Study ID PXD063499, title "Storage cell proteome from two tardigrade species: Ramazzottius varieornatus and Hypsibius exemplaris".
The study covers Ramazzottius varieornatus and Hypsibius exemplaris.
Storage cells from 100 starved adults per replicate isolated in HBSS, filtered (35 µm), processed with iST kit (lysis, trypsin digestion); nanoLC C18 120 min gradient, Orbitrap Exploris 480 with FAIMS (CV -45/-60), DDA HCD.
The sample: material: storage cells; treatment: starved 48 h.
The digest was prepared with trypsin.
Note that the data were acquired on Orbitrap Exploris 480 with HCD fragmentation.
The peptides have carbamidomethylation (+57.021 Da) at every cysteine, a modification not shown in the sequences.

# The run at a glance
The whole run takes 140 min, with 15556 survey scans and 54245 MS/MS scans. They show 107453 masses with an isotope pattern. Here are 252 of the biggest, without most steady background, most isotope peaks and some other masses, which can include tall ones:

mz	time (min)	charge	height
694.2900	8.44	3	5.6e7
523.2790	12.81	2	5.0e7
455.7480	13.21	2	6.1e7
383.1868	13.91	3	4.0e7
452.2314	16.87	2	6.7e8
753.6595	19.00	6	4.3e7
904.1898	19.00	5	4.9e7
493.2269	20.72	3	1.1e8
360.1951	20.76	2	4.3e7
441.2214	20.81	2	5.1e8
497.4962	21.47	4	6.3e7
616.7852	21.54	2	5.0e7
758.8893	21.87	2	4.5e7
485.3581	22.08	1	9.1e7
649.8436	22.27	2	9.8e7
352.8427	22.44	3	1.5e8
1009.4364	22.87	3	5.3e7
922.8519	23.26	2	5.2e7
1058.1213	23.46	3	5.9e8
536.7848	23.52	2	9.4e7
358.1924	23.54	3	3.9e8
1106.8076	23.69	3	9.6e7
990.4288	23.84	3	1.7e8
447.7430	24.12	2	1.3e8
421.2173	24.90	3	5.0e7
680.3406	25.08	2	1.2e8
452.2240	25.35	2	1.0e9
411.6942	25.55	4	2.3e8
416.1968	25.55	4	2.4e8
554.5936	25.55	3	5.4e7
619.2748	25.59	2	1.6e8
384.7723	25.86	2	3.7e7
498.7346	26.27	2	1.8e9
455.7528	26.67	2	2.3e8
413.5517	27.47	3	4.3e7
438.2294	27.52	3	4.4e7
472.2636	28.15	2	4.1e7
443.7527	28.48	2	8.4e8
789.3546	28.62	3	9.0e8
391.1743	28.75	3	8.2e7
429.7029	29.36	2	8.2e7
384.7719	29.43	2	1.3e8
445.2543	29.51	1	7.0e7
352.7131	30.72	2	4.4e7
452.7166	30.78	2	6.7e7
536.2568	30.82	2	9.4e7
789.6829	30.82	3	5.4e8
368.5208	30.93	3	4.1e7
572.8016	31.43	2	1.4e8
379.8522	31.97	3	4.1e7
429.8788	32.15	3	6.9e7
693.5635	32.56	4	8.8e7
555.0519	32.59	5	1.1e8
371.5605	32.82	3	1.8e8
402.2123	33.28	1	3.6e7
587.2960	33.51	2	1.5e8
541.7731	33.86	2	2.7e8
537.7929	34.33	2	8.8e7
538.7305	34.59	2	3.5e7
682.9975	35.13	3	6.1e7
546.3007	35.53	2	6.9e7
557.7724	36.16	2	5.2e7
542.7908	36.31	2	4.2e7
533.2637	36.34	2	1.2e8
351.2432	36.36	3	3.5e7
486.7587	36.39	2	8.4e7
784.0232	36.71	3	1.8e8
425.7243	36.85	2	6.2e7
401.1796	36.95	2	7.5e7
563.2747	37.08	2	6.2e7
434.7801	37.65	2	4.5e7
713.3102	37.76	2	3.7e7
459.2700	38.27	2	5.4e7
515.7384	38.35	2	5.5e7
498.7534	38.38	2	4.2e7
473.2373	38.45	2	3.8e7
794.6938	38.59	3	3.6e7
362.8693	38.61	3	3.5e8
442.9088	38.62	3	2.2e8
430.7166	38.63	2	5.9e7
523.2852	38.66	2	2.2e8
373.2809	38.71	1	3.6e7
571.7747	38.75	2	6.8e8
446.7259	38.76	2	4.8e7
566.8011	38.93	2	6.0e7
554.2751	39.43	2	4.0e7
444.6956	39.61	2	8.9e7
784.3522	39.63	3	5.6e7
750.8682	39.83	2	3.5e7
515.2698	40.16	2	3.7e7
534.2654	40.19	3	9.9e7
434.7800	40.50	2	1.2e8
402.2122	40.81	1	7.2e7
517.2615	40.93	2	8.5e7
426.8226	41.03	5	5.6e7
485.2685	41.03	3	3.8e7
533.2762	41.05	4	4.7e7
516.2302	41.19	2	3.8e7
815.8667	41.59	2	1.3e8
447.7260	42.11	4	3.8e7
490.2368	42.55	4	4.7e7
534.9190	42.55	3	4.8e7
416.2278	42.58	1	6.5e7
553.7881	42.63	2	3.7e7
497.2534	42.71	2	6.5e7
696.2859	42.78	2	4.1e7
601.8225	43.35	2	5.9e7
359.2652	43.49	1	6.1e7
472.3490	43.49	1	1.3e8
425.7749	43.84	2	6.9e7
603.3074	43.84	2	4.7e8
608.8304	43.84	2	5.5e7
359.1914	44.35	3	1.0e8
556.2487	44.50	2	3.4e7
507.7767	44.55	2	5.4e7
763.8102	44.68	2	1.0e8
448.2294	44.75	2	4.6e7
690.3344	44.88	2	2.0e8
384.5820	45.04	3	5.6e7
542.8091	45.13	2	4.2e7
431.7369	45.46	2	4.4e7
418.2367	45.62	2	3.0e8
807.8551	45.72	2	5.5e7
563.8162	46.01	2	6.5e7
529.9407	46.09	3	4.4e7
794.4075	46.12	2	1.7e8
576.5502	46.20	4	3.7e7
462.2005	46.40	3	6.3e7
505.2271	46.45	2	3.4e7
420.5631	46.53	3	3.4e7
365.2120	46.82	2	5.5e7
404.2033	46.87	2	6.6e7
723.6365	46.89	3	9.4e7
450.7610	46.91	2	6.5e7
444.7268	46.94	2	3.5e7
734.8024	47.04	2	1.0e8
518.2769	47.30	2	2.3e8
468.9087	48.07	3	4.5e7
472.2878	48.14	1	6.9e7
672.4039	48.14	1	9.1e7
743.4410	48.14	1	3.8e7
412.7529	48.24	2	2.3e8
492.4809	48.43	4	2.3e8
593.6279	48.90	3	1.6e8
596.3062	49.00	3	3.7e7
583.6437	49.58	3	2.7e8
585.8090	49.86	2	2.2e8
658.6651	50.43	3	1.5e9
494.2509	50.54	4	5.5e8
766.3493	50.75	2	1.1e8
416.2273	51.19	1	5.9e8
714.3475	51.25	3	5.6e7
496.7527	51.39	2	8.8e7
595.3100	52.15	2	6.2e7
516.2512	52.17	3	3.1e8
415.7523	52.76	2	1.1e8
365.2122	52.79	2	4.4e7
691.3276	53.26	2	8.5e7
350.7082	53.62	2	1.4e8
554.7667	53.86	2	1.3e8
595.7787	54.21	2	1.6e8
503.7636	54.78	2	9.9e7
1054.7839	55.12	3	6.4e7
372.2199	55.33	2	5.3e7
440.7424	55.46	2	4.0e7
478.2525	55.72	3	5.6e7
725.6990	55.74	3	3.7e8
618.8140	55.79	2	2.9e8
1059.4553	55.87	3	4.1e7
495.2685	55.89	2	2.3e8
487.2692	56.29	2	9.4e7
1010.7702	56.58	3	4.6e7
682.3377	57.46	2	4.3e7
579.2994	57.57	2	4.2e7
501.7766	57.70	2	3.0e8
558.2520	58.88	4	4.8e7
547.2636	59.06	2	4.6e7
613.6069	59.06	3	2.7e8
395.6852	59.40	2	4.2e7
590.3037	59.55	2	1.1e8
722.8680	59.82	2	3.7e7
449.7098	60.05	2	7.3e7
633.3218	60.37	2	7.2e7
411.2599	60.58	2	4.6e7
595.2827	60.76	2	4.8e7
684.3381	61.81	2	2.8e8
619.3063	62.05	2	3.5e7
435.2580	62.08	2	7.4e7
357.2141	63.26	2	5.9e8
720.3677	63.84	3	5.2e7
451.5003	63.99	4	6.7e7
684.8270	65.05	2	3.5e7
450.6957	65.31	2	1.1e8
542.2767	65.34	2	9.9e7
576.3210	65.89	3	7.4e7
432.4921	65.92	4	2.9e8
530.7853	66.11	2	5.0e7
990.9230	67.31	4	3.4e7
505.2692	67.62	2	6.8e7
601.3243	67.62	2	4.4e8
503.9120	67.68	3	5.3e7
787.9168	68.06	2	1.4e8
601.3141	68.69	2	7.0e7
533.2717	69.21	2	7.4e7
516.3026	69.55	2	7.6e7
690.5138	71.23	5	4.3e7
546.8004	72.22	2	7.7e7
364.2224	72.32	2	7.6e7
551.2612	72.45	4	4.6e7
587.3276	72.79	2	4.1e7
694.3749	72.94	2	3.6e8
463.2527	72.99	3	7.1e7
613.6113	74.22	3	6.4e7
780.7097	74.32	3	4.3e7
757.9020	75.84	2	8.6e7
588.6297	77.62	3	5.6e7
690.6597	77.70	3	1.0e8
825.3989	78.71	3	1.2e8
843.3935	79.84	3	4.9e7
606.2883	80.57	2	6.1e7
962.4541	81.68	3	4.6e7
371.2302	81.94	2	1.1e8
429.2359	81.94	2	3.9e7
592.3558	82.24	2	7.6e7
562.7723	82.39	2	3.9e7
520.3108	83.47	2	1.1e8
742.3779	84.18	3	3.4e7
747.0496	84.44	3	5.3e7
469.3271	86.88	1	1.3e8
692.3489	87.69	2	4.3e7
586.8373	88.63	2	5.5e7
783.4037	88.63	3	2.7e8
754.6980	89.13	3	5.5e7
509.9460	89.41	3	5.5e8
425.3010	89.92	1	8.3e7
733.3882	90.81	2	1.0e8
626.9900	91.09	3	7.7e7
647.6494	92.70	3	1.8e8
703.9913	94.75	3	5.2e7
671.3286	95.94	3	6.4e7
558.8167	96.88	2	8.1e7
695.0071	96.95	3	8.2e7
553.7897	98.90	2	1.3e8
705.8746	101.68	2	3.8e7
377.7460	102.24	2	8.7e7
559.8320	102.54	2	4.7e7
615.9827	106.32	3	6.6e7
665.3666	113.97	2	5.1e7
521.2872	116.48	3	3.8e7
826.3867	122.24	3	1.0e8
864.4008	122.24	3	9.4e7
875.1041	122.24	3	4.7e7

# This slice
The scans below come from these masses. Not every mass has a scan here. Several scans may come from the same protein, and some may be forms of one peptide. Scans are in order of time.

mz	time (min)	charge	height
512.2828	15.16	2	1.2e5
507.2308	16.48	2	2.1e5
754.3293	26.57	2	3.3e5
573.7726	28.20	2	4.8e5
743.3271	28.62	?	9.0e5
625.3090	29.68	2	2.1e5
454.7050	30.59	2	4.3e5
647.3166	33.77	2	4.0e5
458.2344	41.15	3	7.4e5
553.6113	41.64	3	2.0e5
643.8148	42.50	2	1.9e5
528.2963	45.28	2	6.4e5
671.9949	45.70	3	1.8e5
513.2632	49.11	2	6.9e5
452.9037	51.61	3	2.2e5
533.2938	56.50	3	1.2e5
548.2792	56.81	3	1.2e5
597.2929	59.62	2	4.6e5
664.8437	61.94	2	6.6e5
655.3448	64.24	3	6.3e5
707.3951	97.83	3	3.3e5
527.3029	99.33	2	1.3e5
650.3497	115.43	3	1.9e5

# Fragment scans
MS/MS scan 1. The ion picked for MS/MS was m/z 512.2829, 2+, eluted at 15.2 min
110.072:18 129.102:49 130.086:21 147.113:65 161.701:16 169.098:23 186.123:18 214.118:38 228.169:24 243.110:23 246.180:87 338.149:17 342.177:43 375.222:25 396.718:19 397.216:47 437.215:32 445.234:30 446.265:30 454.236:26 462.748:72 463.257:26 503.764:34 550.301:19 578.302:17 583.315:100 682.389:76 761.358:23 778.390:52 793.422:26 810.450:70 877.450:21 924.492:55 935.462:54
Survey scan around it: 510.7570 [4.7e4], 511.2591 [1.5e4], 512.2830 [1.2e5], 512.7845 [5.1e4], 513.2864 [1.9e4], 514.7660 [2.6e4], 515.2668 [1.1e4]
Rank 1: VNQVHAEVK, probability 99%
Protein: Ribosome receptor lysine/proline rich domain-containing protein (RvY_08718, A0A1D1VEU2)
Ion assignments: 110.072 -> imm. H, 129.102 -> y1-H2O, 130.086 -> y1-NH3, 147.113 -> y1, 186.123 -> a2, 214.118 -> b2, 228.169 -> y2-H2O, 243.110 -> int. NQ, 246.180 -> y2, 342.177 -> b3, 375.222 -> y3, 396.718 -> y7-H2O^2+, 397.216 -> y7-NH3^2+, 437.215 -> int. VHAE, 446.265 -> y4, 454.236 -> y8-NH3^2+, 462.748 -> y8^2+, 503.764 -> precursor-NH3^2+, 578.302 -> b5, 583.315 -> y5, 682.389 -> y6, 761.358 -> b7-NH3, 778.390 -> b7, 793.422 -> y7-NH3, 810.450 -> y7, 877.450 -> b8, 924.492 -> y8

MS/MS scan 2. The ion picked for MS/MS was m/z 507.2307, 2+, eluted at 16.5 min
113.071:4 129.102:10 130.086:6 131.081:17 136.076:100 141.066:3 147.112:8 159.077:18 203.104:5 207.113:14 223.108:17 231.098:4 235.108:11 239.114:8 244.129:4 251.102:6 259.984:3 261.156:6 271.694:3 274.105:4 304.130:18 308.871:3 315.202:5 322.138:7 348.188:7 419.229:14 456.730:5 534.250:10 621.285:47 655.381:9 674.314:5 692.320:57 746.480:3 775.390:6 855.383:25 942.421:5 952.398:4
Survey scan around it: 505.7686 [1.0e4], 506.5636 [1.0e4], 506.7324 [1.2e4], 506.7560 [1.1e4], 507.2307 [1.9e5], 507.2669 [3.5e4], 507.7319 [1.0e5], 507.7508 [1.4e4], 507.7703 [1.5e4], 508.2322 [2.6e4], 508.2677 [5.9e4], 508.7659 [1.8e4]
Rank 1: ASYASDASNK, probability 99%
Protein: Ribosome receptor lysine/proline rich domain-containing protein (RvY_08718, A0A1D1VEU2)
Ion assignments: 129.102 -> y1-H2O, 130.086 -> y1-NH3, 131.081 -> a2, 136.076 -> imm. Y, 141.066 -> b2-H2O, 147.112 -> y1, 159.077 -> b2, 207.113 -> int. YA-CO, 223.108 -> int. SY-CO, 235.108 -> int. YA, 244.129 -> y2-NH3, 251.102 -> int. SY, 261.156 -> y2, 274.105 -> int. ASD, 304.130 -> b3-H2O, 322.138 -> b3, 348.188 -> y3, 419.229 -> y4, 534.250 -> y5, 621.285 -> y6, 674.314 -> y7-H2O, 692.320 -> y7, 855.383 -> y8, 942.421 -> y9

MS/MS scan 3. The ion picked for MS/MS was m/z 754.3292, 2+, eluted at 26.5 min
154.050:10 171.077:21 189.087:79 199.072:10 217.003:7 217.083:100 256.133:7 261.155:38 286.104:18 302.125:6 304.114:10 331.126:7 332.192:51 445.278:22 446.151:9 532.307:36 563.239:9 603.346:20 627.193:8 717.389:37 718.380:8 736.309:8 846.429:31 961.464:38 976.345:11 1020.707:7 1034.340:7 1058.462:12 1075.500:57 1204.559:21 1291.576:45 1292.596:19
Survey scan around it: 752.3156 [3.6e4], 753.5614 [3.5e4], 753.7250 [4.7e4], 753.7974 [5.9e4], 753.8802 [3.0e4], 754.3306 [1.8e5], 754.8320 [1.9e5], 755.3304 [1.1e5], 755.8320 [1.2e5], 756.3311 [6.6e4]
Rank 1: SESENDENASLANK, probability 99%
Protein: Ribosome receptor lysine/proline rich domain-containing protein (RvY_08718, A0A1D1VEU2)
Ion assignments: 189.087 -> a2, 199.072 -> b2-H2O, 217.083 -> b2, 261.155 -> y2, 286.104 -> b3-H2O, 304.114 -> b3, 331.126 -> int. SEN, 332.192 -> y3, 445.278 -> y4, 446.151 -> int. SEND, 532.307 -> y5, 603.346 -> y6, 717.389 -> y7, 846.429 -> y8, 961.464 -> y9, 976.345 -> b9, 1058.462 -> y10-NH3, 1075.500 -> y10, 1204.559 -> y11, 1291.576 -> y12

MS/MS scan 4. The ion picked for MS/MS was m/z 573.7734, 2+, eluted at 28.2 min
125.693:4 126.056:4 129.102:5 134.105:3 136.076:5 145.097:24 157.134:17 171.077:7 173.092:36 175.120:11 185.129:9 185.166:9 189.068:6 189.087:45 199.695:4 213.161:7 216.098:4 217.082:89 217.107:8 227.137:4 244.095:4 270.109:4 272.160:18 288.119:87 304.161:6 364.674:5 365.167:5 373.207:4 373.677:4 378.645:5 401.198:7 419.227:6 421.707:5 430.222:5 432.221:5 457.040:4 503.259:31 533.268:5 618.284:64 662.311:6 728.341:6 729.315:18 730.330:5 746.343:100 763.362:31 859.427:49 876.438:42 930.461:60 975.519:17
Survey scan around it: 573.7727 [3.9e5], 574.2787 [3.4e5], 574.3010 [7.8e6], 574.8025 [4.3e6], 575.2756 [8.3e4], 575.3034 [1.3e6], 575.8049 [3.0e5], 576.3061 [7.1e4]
Rank 1: SEALQDAQER, probability 99%
Protein: Ribosome receptor lysine/proline rich domain-containing protein (RvY_08718, A0A1D1VEU2)
Ion assignments: 157.134 -> int. AL-CO, 175.120 -> y1, 185.129 -> int. AL, 189.087 -> a2, 216.098 -> int. QD-CO, 217.082 -> b2, 244.095 -> int. QD, 270.109 -> b3-H2O, 288.119 -> b3, 304.161 -> y2, 364.674 -> y6-H2O^2+, 373.207 -> a4, 373.677 -> y6^2+, 401.198 -> b4, 421.707 -> y7-NH3^2+, 430.222 -> y7^2+, 432.221 -> y3, 503.259 -> y4, 618.284 -> y5, 728.341 -> y6-H2O, 729.315 -> y6-NH3, 746.343 -> y6, 859.427 -> y7, 930.461 -> y8

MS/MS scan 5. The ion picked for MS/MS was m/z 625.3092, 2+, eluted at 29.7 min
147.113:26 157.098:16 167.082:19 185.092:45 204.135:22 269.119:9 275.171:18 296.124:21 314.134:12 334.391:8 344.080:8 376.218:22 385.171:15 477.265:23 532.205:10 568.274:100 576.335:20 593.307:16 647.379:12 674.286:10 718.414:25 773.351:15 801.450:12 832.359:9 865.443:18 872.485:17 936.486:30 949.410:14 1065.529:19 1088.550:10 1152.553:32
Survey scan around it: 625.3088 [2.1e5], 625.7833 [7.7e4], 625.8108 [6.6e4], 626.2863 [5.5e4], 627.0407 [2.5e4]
Rank 1: PSEAM(+15.99)AAVTTAGK, probability 99%
Protein: Ribosome receptor lysine/proline rich domain-containing protein (RvY_08718, A0A1D1VEU2)
Ion assignments: 147.113 -> y1, 157.098 -> a2, 167.082 -> b2-H2O, 185.092 -> b2, 204.135 -> y2, 275.171 -> y3, 296.124 -> b3-H2O, 314.134 -> b3, 376.218 -> y4, 385.171 -> b4, 477.265 -> y5, 532.205 -> b5, 568.274 -> y12-NH3^2+, 576.335 -> y6, 593.307 -> precursor-CH4SO^2+, 647.379 -> y7, 674.286 -> b7, 718.414 -> y8, 773.351 -> b8, 801.450 -> y9-CH4SO, 865.443 -> y9, 872.485 -> y10-CH4SO, 936.486 -> y10, 1065.529 -> y11, 1152.553 -> y12

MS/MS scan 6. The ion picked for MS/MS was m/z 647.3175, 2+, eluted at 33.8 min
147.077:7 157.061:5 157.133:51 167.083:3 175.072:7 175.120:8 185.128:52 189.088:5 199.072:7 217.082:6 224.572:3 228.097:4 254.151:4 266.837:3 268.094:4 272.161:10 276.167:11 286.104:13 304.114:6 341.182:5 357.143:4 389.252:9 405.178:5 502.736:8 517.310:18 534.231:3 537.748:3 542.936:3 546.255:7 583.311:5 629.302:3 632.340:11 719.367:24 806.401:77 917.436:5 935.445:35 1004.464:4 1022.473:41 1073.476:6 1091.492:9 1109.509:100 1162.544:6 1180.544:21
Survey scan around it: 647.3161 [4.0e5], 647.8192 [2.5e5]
Rank 1: LASSESSDQLTR, probability 99%
Protein: Ribosome receptor lysine/proline rich domain-containing protein (RvY_08718, A0A1D1VEU2)
Ion assignments: 147.077 -> int. SS-CO, 157.061 -> int. SS-H2O, 157.133 -> a2, 175.072 -> int. SS, 175.120 -> y1, 185.128 -> b2, 189.088 -> int. SE-CO, 199.072 -> int. SE-H2O, 217.082 -> int. SE, 254.151 -> b3-H2O, 272.161 -> b3, 276.167 -> y2, 286.104 -> int. SSE-H2O, 304.114 -> int. SSE, 341.182 -> b4-H2O, 389.252 -> y3, 502.736 -> y9-H2O^2+, 517.310 -> y4, 546.255 -> y10-H2O^2+, 632.340 -> y5, 719.367 -> y6, 806.401 -> y7, 917.436 -> y8-H2O, 935.445 -> y8, 1004.464 -> y9-H2O, 1022.473 -> y9, 1091.492 -> y10-H2O, 1109.509 -> y10, 1162.544 -> y11-H2O, 1180.544 -> y11

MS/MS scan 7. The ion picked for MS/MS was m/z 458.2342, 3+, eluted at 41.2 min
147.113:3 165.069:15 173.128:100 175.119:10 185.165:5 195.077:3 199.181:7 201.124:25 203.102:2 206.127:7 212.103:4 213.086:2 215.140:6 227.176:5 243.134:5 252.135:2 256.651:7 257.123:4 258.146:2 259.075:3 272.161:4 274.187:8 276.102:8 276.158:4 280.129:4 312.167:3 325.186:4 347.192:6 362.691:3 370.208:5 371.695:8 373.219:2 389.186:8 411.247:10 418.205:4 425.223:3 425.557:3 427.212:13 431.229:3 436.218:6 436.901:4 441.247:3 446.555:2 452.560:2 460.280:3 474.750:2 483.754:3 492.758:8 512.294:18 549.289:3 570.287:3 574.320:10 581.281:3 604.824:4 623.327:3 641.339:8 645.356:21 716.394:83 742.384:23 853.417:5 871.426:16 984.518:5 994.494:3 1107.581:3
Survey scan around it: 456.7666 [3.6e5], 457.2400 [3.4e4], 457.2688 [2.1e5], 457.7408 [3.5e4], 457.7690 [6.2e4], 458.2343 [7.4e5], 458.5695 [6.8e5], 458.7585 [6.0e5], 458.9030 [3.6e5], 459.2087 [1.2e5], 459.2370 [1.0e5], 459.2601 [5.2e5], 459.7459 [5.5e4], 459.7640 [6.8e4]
Rank 1: M(+15.99)QLLETETHVR, probability 99%
Protein: Ribosome receptor lysine/proline rich domain-containing protein (RvY_08718, A0A1D1VEU2)
Ion assignments: 175.119 -> y1, 206.127 -> y3^2+, 212.103 -> b2-CH4SO, 256.651 -> y4^2+, 259.075 -> b2-NH3, 274.187 -> y2, 276.102 -> b2, 312.167 -> y5-H2O^2+, 325.186 -> b3-CH4SO, 362.691 -> y6-H2O^2+, 371.695 -> y6^2+, 389.186 -> b3, 411.247 -> y3, 427.212 -> y7-H2O^2+, 436.218 -> y7^2+, 436.901 -> precursor-CH4SO^3+, 452.560 -> precursor-NH3^3+, 483.754 -> y8-H2O^2+, 492.758 -> y8^2+, 512.294 -> y4, 604.824 -> y10-NH3^2+, 623.327 -> y5-H2O, 641.339 -> y5, 742.384 -> y6, 853.417 -> y7-H2O, 871.426 -> y7, 984.518 -> y8
Probably mixed in: SLAANLAEK (2+, m/z 458.76): 147.113 -> y1, 201.124 -> b2, 272.161 -> b3, 276.158 -> y2, 347.192 -> y3, 460.280 -> y4, 574.320 -> y5, 645.356 -> y6, 716.394 -> y7

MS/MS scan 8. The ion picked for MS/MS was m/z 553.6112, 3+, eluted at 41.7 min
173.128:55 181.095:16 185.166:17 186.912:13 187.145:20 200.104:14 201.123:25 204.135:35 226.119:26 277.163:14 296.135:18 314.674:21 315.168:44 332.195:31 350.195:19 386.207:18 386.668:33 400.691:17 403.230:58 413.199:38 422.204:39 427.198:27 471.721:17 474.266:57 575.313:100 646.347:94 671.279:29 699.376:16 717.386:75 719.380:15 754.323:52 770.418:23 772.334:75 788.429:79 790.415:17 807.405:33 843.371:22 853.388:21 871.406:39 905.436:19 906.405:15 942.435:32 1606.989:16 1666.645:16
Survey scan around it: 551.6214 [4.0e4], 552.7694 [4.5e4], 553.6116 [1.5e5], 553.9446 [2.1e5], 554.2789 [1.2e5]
Rank 1: ASHM(+15.99)LDTVAAATAAQGK, probability 99%
Protein: Ribosome receptor lysine/proline rich domain-containing protein (RvY_08718, A0A1D1VEU2)
Ion assignments: 173.128 -> int. TV-CO, 200.104 -> int. AQ, 201.123 -> int. TV, 204.135 -> y2, 296.135 -> b3, 314.674 -> y7-H2O^2+, 315.168 -> y3-NH3, 332.195 -> y3, 350.195 -> y8-H2O^2+, 386.207 -> y4-NH3, 386.668 -> b7^2+, 403.230 -> y4, 427.198 -> b8-H2O^2+, 471.721 -> b9^2+, 474.266 -> y5, 575.313 -> y6, 646.347 -> y7, 671.279 -> b6, 699.376 -> y8-H2O, 717.386 -> y8, 754.323 -> b7-H2O, 770.418 -> y9-H2O, 772.334 -> b7, 788.429 -> y9, 807.405 -> b8-CH4SO, 853.388 -> b8-H2O, 871.406 -> b8, 942.435 -> b9

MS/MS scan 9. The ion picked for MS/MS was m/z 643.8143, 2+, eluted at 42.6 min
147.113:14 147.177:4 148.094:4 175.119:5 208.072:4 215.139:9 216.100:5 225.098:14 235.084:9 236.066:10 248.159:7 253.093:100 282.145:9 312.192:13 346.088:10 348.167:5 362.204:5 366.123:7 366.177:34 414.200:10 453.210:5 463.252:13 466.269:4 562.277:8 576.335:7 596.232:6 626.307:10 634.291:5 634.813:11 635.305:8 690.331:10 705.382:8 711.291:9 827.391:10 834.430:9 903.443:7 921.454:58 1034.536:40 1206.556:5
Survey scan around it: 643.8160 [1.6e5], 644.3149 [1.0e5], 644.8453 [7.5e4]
Rank 1: DHLSEELTNTK, probability 99%
Protein: Ribosome receptor lysine/proline rich domain-containing protein (RvY_08718, A0A1D1VEU2)
Ion assignments: 147.113 -> y1, 215.139 -> int. LT, 216.100 -> int. TN, 225.098 -> a2, 235.084 -> b2-H2O, 248.159 -> y2, 253.093 -> b2, 348.167 -> b3-H2O, 362.204 -> y3, 366.177 -> b3, 453.210 -> b4, 463.252 -> y4, 576.335 -> y5, 634.813 -> precursor-H2O^2+, 635.305 -> precursor-NH3^2+, 705.382 -> y6, 711.291 -> b6, 903.443 -> y8-H2O, 921.454 -> y8, 1034.536 -> y9

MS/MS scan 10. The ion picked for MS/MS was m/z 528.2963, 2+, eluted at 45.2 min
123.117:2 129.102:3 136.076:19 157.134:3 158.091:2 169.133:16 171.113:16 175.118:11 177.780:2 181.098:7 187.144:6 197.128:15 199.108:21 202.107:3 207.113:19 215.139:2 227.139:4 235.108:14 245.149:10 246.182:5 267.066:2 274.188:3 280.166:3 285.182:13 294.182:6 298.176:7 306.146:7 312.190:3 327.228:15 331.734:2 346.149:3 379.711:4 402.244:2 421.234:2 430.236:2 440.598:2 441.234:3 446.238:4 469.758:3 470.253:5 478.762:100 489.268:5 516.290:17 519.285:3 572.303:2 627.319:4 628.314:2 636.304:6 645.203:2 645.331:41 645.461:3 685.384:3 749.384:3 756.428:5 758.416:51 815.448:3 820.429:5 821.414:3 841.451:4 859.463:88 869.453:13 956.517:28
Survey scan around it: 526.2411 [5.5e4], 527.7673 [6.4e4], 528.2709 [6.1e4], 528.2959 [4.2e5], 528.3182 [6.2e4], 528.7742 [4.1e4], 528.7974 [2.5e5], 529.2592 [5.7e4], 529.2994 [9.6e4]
Rank 1: VPTLENQVR, probability 99%
Protein: Ribosome receptor lysine/proline rich domain-containing protein (RvY_08718, A0A1D1VEU2)
Ion assignments: 158.091 -> y1-NH3, 169.133 -> a2, 171.113 -> int. PT-CO, 175.118 -> y1, 181.098 -> int. PT-H2O, 187.144 -> int. TL-CO, 197.128 -> b2, 199.108 -> int. PT, 215.139 -> int. TL, 274.188 -> y2, 280.166 -> b3-H2O, 294.182 -> int. PTL-H2O, 298.176 -> b3, 312.190 -> int. PTL, 379.711 -> y6^2+, 402.244 -> y3, 421.234 -> y7-H2O^2+, 430.236 -> y7^2+, 441.234 -> int. PTLE, 469.758 -> y8-H2O^2+, 470.253 -> y8-NH3^2+, 478.762 -> y8^2+, 516.290 -> y4, 519.285 -> precursor-H2O^2+, 627.319 -> y5-H2O, 645.331 -> y5, 758.416 -> y6, 841.451 -> y7-H2O, 859.463 -> y7, 956.517 -> y8

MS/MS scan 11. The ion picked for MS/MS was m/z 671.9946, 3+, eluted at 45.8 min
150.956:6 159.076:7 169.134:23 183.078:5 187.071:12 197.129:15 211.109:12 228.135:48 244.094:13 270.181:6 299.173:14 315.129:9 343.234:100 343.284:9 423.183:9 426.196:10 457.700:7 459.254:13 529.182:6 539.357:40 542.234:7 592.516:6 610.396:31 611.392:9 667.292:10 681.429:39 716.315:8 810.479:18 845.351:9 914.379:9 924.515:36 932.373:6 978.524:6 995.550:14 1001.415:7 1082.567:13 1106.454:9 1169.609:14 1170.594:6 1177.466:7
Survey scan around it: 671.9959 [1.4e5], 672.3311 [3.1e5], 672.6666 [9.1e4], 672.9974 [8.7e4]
Rank 1: VQASGTDGESSANEAAPVPVK, probability 99%
Protein: Ribosome receptor lysine/proline rich domain-containing protein (RvY_08718, A0A1D1VEU2)
Ion assignments: 159.076 -> int. AS, 169.134 -> int. PV-CO, 187.071 -> int. GE, 197.129 -> int. PV, 211.109 -> b2-NH3, 228.135 -> b2, 244.094 -> int. NE, 270.181 -> y5^2+, 299.173 -> b3, 315.129 -> int. ANE, 343.234 -> y3, 426.196 -> b5-NH3, 539.357 -> y5, 610.396 -> y6, 681.429 -> y7, 716.315 -> b8, 810.479 -> y8, 845.351 -> b9, 914.379 -> b10-H2O, 924.515 -> y9, 978.524 -> y10-NH3, 995.550 -> y10, 1001.415 -> b11-H2O, 1082.567 -> y11, 1169.609 -> y12

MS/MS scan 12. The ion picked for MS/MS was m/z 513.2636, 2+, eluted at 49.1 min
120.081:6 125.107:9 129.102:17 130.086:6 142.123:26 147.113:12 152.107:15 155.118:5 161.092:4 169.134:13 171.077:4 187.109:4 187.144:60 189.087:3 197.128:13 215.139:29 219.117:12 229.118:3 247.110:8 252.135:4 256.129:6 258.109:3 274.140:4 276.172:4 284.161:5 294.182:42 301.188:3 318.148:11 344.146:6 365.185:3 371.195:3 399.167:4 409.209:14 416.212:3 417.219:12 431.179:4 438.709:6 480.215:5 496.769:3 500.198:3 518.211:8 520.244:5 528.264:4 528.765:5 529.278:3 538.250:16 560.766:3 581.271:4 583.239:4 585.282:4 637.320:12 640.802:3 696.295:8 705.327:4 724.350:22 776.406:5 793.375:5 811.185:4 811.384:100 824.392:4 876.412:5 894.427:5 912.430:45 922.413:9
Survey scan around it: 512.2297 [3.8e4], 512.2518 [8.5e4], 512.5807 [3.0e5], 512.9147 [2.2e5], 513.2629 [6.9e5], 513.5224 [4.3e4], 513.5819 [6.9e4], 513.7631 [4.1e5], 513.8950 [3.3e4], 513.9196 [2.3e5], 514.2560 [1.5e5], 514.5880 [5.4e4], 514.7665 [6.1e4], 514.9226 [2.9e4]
Rank 1: LTSSVEDFK, probability 99%
Protein: Ribosome receptor lysine/proline rich domain-containing protein (RvY_08718, A0A1D1VEU2)
Ion assignments: 120.081 -> imm. F, 129.102 -> y1-H2O, 130.086 -> y1-NH3, 147.113 -> y1, 161.092 -> int. TS-CO, 171.077 -> int. TS-H2O, 187.109 -> int. SV, 187.144 -> a2, 189.087 -> int. TS, 197.128 -> b2-H2O, 215.139 -> b2, 229.118 -> int. VE, 256.129 -> int. SSV-H2O, 274.140 -> int. SSV, 276.172 -> y2-H2O, 284.161 -> b3-H2O, 294.182 -> y2, 344.146 -> int. VED, 371.195 -> b4-H2O, 409.209 -> y3, 431.179 -> int. SVED, 520.244 -> y4-H2O, 538.250 -> y4, 637.320 -> y5, 724.350 -> y6, 793.375 -> y7-H2O, 811.384 -> y7, 894.427 -> y8-H2O, 912.430 -> y8

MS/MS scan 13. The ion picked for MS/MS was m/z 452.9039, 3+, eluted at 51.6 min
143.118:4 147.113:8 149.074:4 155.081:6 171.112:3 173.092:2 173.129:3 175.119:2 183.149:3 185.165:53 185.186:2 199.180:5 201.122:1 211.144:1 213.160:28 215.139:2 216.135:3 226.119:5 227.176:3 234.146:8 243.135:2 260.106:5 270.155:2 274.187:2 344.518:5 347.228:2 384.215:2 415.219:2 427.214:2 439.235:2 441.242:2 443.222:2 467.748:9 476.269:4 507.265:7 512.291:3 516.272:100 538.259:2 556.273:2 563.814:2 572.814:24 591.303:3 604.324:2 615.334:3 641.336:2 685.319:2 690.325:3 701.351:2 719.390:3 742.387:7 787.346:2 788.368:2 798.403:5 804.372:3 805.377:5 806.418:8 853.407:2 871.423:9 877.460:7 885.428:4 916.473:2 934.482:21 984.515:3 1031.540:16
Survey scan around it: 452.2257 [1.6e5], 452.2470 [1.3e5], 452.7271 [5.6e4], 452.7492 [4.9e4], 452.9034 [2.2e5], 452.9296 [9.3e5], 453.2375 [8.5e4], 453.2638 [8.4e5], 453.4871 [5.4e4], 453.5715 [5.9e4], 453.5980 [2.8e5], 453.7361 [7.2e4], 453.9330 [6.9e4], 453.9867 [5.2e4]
Compared with scan 7, the neutral mass is about 15.99 Da lighter. Shared peaks include that scan's y1, y2, y4, y5, y6, y7 and y8. Moved by the same mass: scan 7's b2 to 260.106.
Rank 1: MQLLETETHVR, probability 90%
Protein: Ribosome receptor lysine/proline rich domain-containing protein (RvY_08718, A0A1D1VEU2)
Ion assignments: 175.119 -> y1, 260.106 -> b2, 274.187 -> y2, 427.214 -> y7-H2O^2+, 512.291 -> y4, 604.324 -> y10-H2O^2+, 641.336 -> y5, 742.387 -> y6, 853.407 -> y7-H2O, 871.423 -> y7, 984.515 -> y8

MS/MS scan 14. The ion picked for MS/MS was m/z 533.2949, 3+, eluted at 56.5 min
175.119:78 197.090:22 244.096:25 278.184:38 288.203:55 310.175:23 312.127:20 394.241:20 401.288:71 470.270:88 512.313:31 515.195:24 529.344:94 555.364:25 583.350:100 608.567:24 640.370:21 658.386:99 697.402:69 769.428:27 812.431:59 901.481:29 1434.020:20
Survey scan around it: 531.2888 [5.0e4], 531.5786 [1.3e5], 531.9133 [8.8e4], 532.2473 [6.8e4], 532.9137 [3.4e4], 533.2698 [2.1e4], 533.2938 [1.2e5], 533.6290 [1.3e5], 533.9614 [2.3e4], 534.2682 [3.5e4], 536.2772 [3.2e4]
Rank 1: LREALNDQEQLLR, probability 99%
Protein: Ribosome receptor lysine/proline rich domain-containing protein (RvY_08718, A0A1D1VEU2)
Ion assignments: 175.119 -> y1, 288.203 -> y2, 401.288 -> y3, 470.270 -> b4, 512.313 -> y4-NH3, 529.344 -> y4, 555.364 -> a5, 583.350 -> b5, 640.370 -> y5-H2O, 658.386 -> y5, 697.402 -> b6, 769.428 -> y6-NH3, 812.431 -> b7, 901.481 -> y7

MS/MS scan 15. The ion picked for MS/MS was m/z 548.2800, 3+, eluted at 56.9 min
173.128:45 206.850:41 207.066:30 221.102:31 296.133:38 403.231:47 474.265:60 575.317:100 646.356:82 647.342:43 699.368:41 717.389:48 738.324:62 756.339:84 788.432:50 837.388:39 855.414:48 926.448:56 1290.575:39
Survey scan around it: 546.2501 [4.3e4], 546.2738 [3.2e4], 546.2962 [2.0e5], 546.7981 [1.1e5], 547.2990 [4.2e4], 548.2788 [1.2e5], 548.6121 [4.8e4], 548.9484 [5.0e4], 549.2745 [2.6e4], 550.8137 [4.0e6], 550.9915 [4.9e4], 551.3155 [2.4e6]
Against scan 8, this peptide measures about 15.99 Da lighter. Shared peaks include scan 8's b3, y4, y5, y6, y7, y8 and y9. Moved by the same mass: scan 8's b7 to 756.339, b8 to 855.414, b9 to 926.448.
Rank 1: ASHMLDTVAAATAAQGK, probability 99%
Protein: Ribosome receptor lysine/proline rich domain-containing protein (RvY_08718, A0A1D1VEU2)
Ion assignments: 296.133 -> b3, 403.231 -> y4, 474.265 -> y5, 575.317 -> y6, 646.356 -> y7, 699.368 -> y8-H2O, 717.389 -> y8, 738.324 -> b7-H2O, 756.339 -> b7, 788.432 -> y9, 837.388 -> b8-H2O, 855.414 -> b8, 926.448 -> b9

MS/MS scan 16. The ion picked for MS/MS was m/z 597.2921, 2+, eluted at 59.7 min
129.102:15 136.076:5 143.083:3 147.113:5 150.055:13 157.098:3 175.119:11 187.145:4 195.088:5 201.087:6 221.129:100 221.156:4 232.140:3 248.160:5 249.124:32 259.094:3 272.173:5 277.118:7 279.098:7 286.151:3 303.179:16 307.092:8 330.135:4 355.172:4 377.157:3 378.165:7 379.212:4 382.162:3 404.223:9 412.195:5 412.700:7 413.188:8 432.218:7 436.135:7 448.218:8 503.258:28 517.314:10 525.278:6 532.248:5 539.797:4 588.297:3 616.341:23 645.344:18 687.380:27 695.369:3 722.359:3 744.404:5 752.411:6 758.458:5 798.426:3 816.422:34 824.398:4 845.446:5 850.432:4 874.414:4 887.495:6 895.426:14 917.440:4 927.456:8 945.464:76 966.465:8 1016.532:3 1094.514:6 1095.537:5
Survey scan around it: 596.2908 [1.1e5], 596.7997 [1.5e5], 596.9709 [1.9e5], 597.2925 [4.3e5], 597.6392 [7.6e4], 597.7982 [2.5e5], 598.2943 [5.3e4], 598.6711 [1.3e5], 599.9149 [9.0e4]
Rank 1: TFEEALAEQR, probability 99%
Protein: Ribosome receptor lysine/proline rich domain-containing protein (RvY_08718, A0A1D1VEU2)
Ion assignments: 175.119 -> y1, 201.087 -> int. EA, 221.129 -> a2, 249.124 -> b2, 259.094 -> int. EE, 277.118 -> int. FE, 286.151 -> y2-NH3, 303.179 -> y2, 378.165 -> b3, 432.218 -> y3, 503.258 -> y4, 616.341 -> y5, 687.380 -> y6, 816.422 -> y7, 927.456 -> y8-H2O, 945.464 -> y8

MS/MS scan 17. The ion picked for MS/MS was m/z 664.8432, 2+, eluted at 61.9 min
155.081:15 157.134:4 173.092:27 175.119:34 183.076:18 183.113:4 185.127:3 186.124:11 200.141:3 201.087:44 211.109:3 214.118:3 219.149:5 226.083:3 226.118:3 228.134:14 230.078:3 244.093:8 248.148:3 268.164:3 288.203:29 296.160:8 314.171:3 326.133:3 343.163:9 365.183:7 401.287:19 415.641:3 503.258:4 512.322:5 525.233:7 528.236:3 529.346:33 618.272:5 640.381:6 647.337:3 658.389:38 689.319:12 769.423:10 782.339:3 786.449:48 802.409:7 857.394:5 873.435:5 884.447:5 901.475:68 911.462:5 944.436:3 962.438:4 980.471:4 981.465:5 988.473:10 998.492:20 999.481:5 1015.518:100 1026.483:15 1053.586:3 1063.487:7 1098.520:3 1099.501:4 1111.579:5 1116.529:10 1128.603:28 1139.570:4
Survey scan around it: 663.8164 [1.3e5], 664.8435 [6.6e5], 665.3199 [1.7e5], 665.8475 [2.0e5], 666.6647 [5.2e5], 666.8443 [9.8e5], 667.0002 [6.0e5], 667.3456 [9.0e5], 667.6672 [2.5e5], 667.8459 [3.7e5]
Against scan 14, the neutral mass is about 269.19 Da lighter. The peaks in common include that scan's y1, y2, y3, y4, y5 and y7.
Rank 1: EALNDQEQLLR, probability 99%
Protein: Ribosome receptor lysine/proline rich domain-containing protein (RvY_08718, A0A1D1VEU2)
Ion assignments: 157.134 -> int. AL-CO, 173.092 -> a2, 175.119 -> y1, 183.076 -> b2-H2O, 185.127 -> int. AL, 200.141 -> int. LN-CO, 201.087 -> b2, 228.134 -> int. LN, 230.078 -> int. ND, 244.093 -> int. DQ, 288.203 -> y2, 296.160 -> b3-H2O, 314.171 -> b3, 343.163 -> int. LND, 401.287 -> y3, 512.322 -> y4-NH3, 525.233 -> b5-H2O, 529.346 -> y4, 640.381 -> y5-H2O, 658.389 -> y5, 769.423 -> y6-NH3, 782.339 -> b7-H2O, 786.449 -> y6, 884.447 -> y7-NH3, 901.475 -> y7, 998.492 -> y8-NH3, 1015.518 -> y8, 1111.579 -> y9-NH3, 1128.603 -> y9

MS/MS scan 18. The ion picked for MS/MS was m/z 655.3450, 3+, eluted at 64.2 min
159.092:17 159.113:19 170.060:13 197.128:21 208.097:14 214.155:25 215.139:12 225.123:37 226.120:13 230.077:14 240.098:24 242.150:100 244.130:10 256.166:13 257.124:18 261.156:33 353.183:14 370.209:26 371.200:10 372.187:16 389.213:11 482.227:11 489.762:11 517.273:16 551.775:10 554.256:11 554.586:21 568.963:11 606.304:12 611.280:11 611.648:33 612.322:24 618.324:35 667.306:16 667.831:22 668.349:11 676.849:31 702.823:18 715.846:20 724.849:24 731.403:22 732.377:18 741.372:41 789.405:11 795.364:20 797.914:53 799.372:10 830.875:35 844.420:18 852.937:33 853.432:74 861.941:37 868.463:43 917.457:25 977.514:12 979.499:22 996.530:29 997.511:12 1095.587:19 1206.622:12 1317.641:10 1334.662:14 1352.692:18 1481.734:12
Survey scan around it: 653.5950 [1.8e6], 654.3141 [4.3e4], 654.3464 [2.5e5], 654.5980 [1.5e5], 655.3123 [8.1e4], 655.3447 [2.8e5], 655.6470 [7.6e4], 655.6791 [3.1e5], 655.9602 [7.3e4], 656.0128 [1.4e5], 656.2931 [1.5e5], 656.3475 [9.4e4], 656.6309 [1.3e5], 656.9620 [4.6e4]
Rank 1: IQQLEEQVQHLTQQNK, probability 99%
Protein: Ribosome receptor lysine/proline rich domain-containing protein (RvY_08718, A0A1D1VEU2)
Ion assignments: 197.128 -> int. LT-H2O, 214.155 -> a2, 215.139 -> int. LT, 225.123 -> b2-NH3, 242.150 -> b2, 244.130 -> y2-NH3, 257.124 -> int. QQ, 261.156 -> y2, 353.183 -> b3-NH3, 370.209 -> b3, 372.187 -> y3-NH3, 389.213 -> y3, 489.762 -> y8-H2O^2+, 517.273 -> y4, 612.322 -> y10^2+, 618.324 -> y5, 676.849 -> y11^2+, 731.403 -> y6, 741.372 -> b6, 789.405 -> y13-NH3^2+, 797.914 -> y13^2+, 852.937 -> y14-H2O^2+, 853.432 -> y14-NH3^2+, 861.941 -> y14^2+, 868.463 -> y7, 917.457 -> y15-NH3^2+, 979.499 -> y8-NH3, 996.530 -> y8, 1095.587 -> y9, 1206.622 -> y10-NH3, 1352.692 -> y11, 1481.734 -> y12

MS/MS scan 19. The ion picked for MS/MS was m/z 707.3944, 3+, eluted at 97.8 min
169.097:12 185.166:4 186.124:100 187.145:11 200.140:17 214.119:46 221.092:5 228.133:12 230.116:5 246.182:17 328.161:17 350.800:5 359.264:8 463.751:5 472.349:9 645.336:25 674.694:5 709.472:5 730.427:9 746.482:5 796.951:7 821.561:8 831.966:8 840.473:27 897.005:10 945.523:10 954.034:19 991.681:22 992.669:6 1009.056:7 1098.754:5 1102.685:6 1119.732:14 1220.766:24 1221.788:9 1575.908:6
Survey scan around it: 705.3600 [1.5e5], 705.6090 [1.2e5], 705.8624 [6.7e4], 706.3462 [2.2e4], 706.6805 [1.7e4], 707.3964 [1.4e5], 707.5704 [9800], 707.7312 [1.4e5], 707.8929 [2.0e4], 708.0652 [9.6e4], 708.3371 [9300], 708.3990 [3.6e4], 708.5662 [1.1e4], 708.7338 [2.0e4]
Rank 1: NVNLSDEQTQGLLHVLIVK, probability 99%
Protein: Ribosome receptor lysine/proline rich domain-containing protein (RvY_08718, A0A1D1VEU2)
Ion assignments: 186.124 -> a2, 200.140 -> int. NL-CO, 214.119 -> b2, 228.133 -> int. NL, 246.182 -> y2, 328.161 -> b3, 359.264 -> y3, 472.349 -> y4, 730.427 -> y13-H2O^2+, 796.951 -> y14^2+, 821.561 -> y7, 831.966 -> y15-NH3^2+, 840.473 -> y15^2+, 897.005 -> y16^2+, 945.523 -> y17-NH3^2+, 954.034 -> y17^2+, 991.681 -> y9, 1102.685 -> y10-NH3, 1119.732 -> y10, 1220.766 -> y11

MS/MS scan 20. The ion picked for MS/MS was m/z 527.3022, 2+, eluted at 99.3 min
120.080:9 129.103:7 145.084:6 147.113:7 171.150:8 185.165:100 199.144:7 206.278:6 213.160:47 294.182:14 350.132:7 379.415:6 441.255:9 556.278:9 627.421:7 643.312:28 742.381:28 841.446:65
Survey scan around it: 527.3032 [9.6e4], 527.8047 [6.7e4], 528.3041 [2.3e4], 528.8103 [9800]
Rank 1: VIVVSDFFK, probability 99%
Protein: BolA (RvY_00925-1, A0A1D1UFE5)
Ion assignments: 120.080 -> imm. F, 129.103 -> y1-H2O, 147.113 -> y1, 171.150 -> int. VV-CO, 185.165 -> a2, 199.144 -> int. VV, 213.160 -> b2, 294.182 -> y2, 441.255 -> y3, 556.278 -> y4, 643.312 -> y5, 742.381 -> y6, 841.446 -> y7

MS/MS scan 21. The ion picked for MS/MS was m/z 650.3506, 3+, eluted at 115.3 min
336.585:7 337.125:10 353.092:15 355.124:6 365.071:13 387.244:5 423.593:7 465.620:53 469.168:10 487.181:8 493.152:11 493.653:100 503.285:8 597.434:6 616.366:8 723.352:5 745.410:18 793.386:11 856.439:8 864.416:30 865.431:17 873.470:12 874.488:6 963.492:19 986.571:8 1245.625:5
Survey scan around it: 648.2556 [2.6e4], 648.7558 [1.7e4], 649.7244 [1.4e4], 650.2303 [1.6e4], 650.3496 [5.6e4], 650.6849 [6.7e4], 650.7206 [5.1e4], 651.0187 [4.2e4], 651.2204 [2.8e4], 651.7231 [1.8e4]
Rank 1: EVDHQLAAVLQEINELK, probability 90%
Protein: Ribosome receptor lysine/proline rich domain-containing protein (RvY_08718, A0A1D1VEU2)
Ion assignments: 503.285 -> y4, 616.366 -> y5, 745.410 -> y6, 793.386 -> b7, 856.439 -> y7-NH3, 864.416 -> b8, 873.470 -> y7, 963.492 -> b9

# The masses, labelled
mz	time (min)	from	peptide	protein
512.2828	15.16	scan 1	VNQVHAEVK	Ribosome receptor lysine/proline rich domain-containing protein (A0A1D1VEU2)
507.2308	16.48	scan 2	ASYASDASNK	Ribosome receptor lysine/proline rich domain-containing protein (A0A1D1VEU2)
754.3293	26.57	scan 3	SESENDENASLANK	Ribosome receptor lysine/proline rich domain-containing protein (A0A1D1VEU2)
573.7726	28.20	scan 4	SEALQDAQER	Ribosome receptor lysine/proline rich domain-containing protein (A0A1D1VEU2)
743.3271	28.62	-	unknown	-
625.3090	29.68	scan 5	PSEAM(+15.99)AAVTTAGK	Ribosome receptor lysine/proline rich domain-containing protein (A0A1D1VEU2)
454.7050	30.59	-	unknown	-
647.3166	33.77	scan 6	LASSESSDQLTR	Ribosome receptor lysine/proline rich domain-containing protein (A0A1D1VEU2)
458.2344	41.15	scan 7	M(+15.99)QLLETETHVR	Ribosome receptor lysine/proline rich domain-containing protein (A0A1D1VEU2)
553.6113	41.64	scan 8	ASHM(+15.99)LDTVAAATAAQGK	Ribosome receptor lysine/proline rich domain-containing protein (A0A1D1VEU2)
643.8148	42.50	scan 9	DHLSEELTNTK	Ribosome receptor lysine/proline rich domain-containing protein (A0A1D1VEU2)
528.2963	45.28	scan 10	VPTLENQVR	Ribosome receptor lysine/proline rich domain-containing protein (A0A1D1VEU2)
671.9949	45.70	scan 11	VQASGTDGESSANEAAPVPVK	Ribosome receptor lysine/proline rich domain-containing protein (A0A1D1VEU2)
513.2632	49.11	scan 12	LTSSVEDFK	Ribosome receptor lysine/proline rich domain-containing protein (A0A1D1VEU2)
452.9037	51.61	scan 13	MQLLETETHVR	Ribosome receptor lysine/proline rich domain-containing protein (A0A1D1VEU2)
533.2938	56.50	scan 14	LREALNDQEQLLR	Ribosome receptor lysine/proline rich domain-containing protein (A0A1D1VEU2)
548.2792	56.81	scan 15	ASHMLDTVAAATAAQGK	Ribosome receptor lysine/proline rich domain-containing protein (A0A1D1VEU2)
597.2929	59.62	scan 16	TFEEALAEQR	Ribosome receptor lysine/proline rich domain-containing protein (A0A1D1VEU2)
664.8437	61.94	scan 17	EALNDQEQLLR	Ribosome receptor lysine/proline rich domain-containing protein (A0A1D1VEU2)
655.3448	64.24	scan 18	IQQLEEQVQHLTQQNK	Ribosome receptor lysine/proline rich domain-containing protein (A0A1D1VEU2)
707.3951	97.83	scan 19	NVNLSDEQTQGLLHVLIVK	Ribosome receptor lysine/proline rich domain-containing protein (A0A1D1VEU2)
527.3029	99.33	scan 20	VIVVSDFFK	BolA (A0A1D1UFE5)
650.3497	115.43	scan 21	EVDHQLAAVLQEINELK	Ribosome receptor lysine/proline rich domain-containing protein (A0A1D1VEU2)

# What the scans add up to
- Scans 1, 2, 3, 4, 5, 6, 7, 8, 9, 10, 11, 12, 13, 14, 15, 16, 17, 18, 19 and 21: 18 peptides of Ribosome receptor lysine/proline rich domain-containing protein (RvY_08718, A0A1D1VEU2). These scans cover residues 31-40, 46-55, 91-99, 117-137, 178-208, 268-280, 359-377, 453-461, 494-505, 538-564, 678-686, 701-710, 896-906, 918-934 and 992-1004 of its 1062 residues.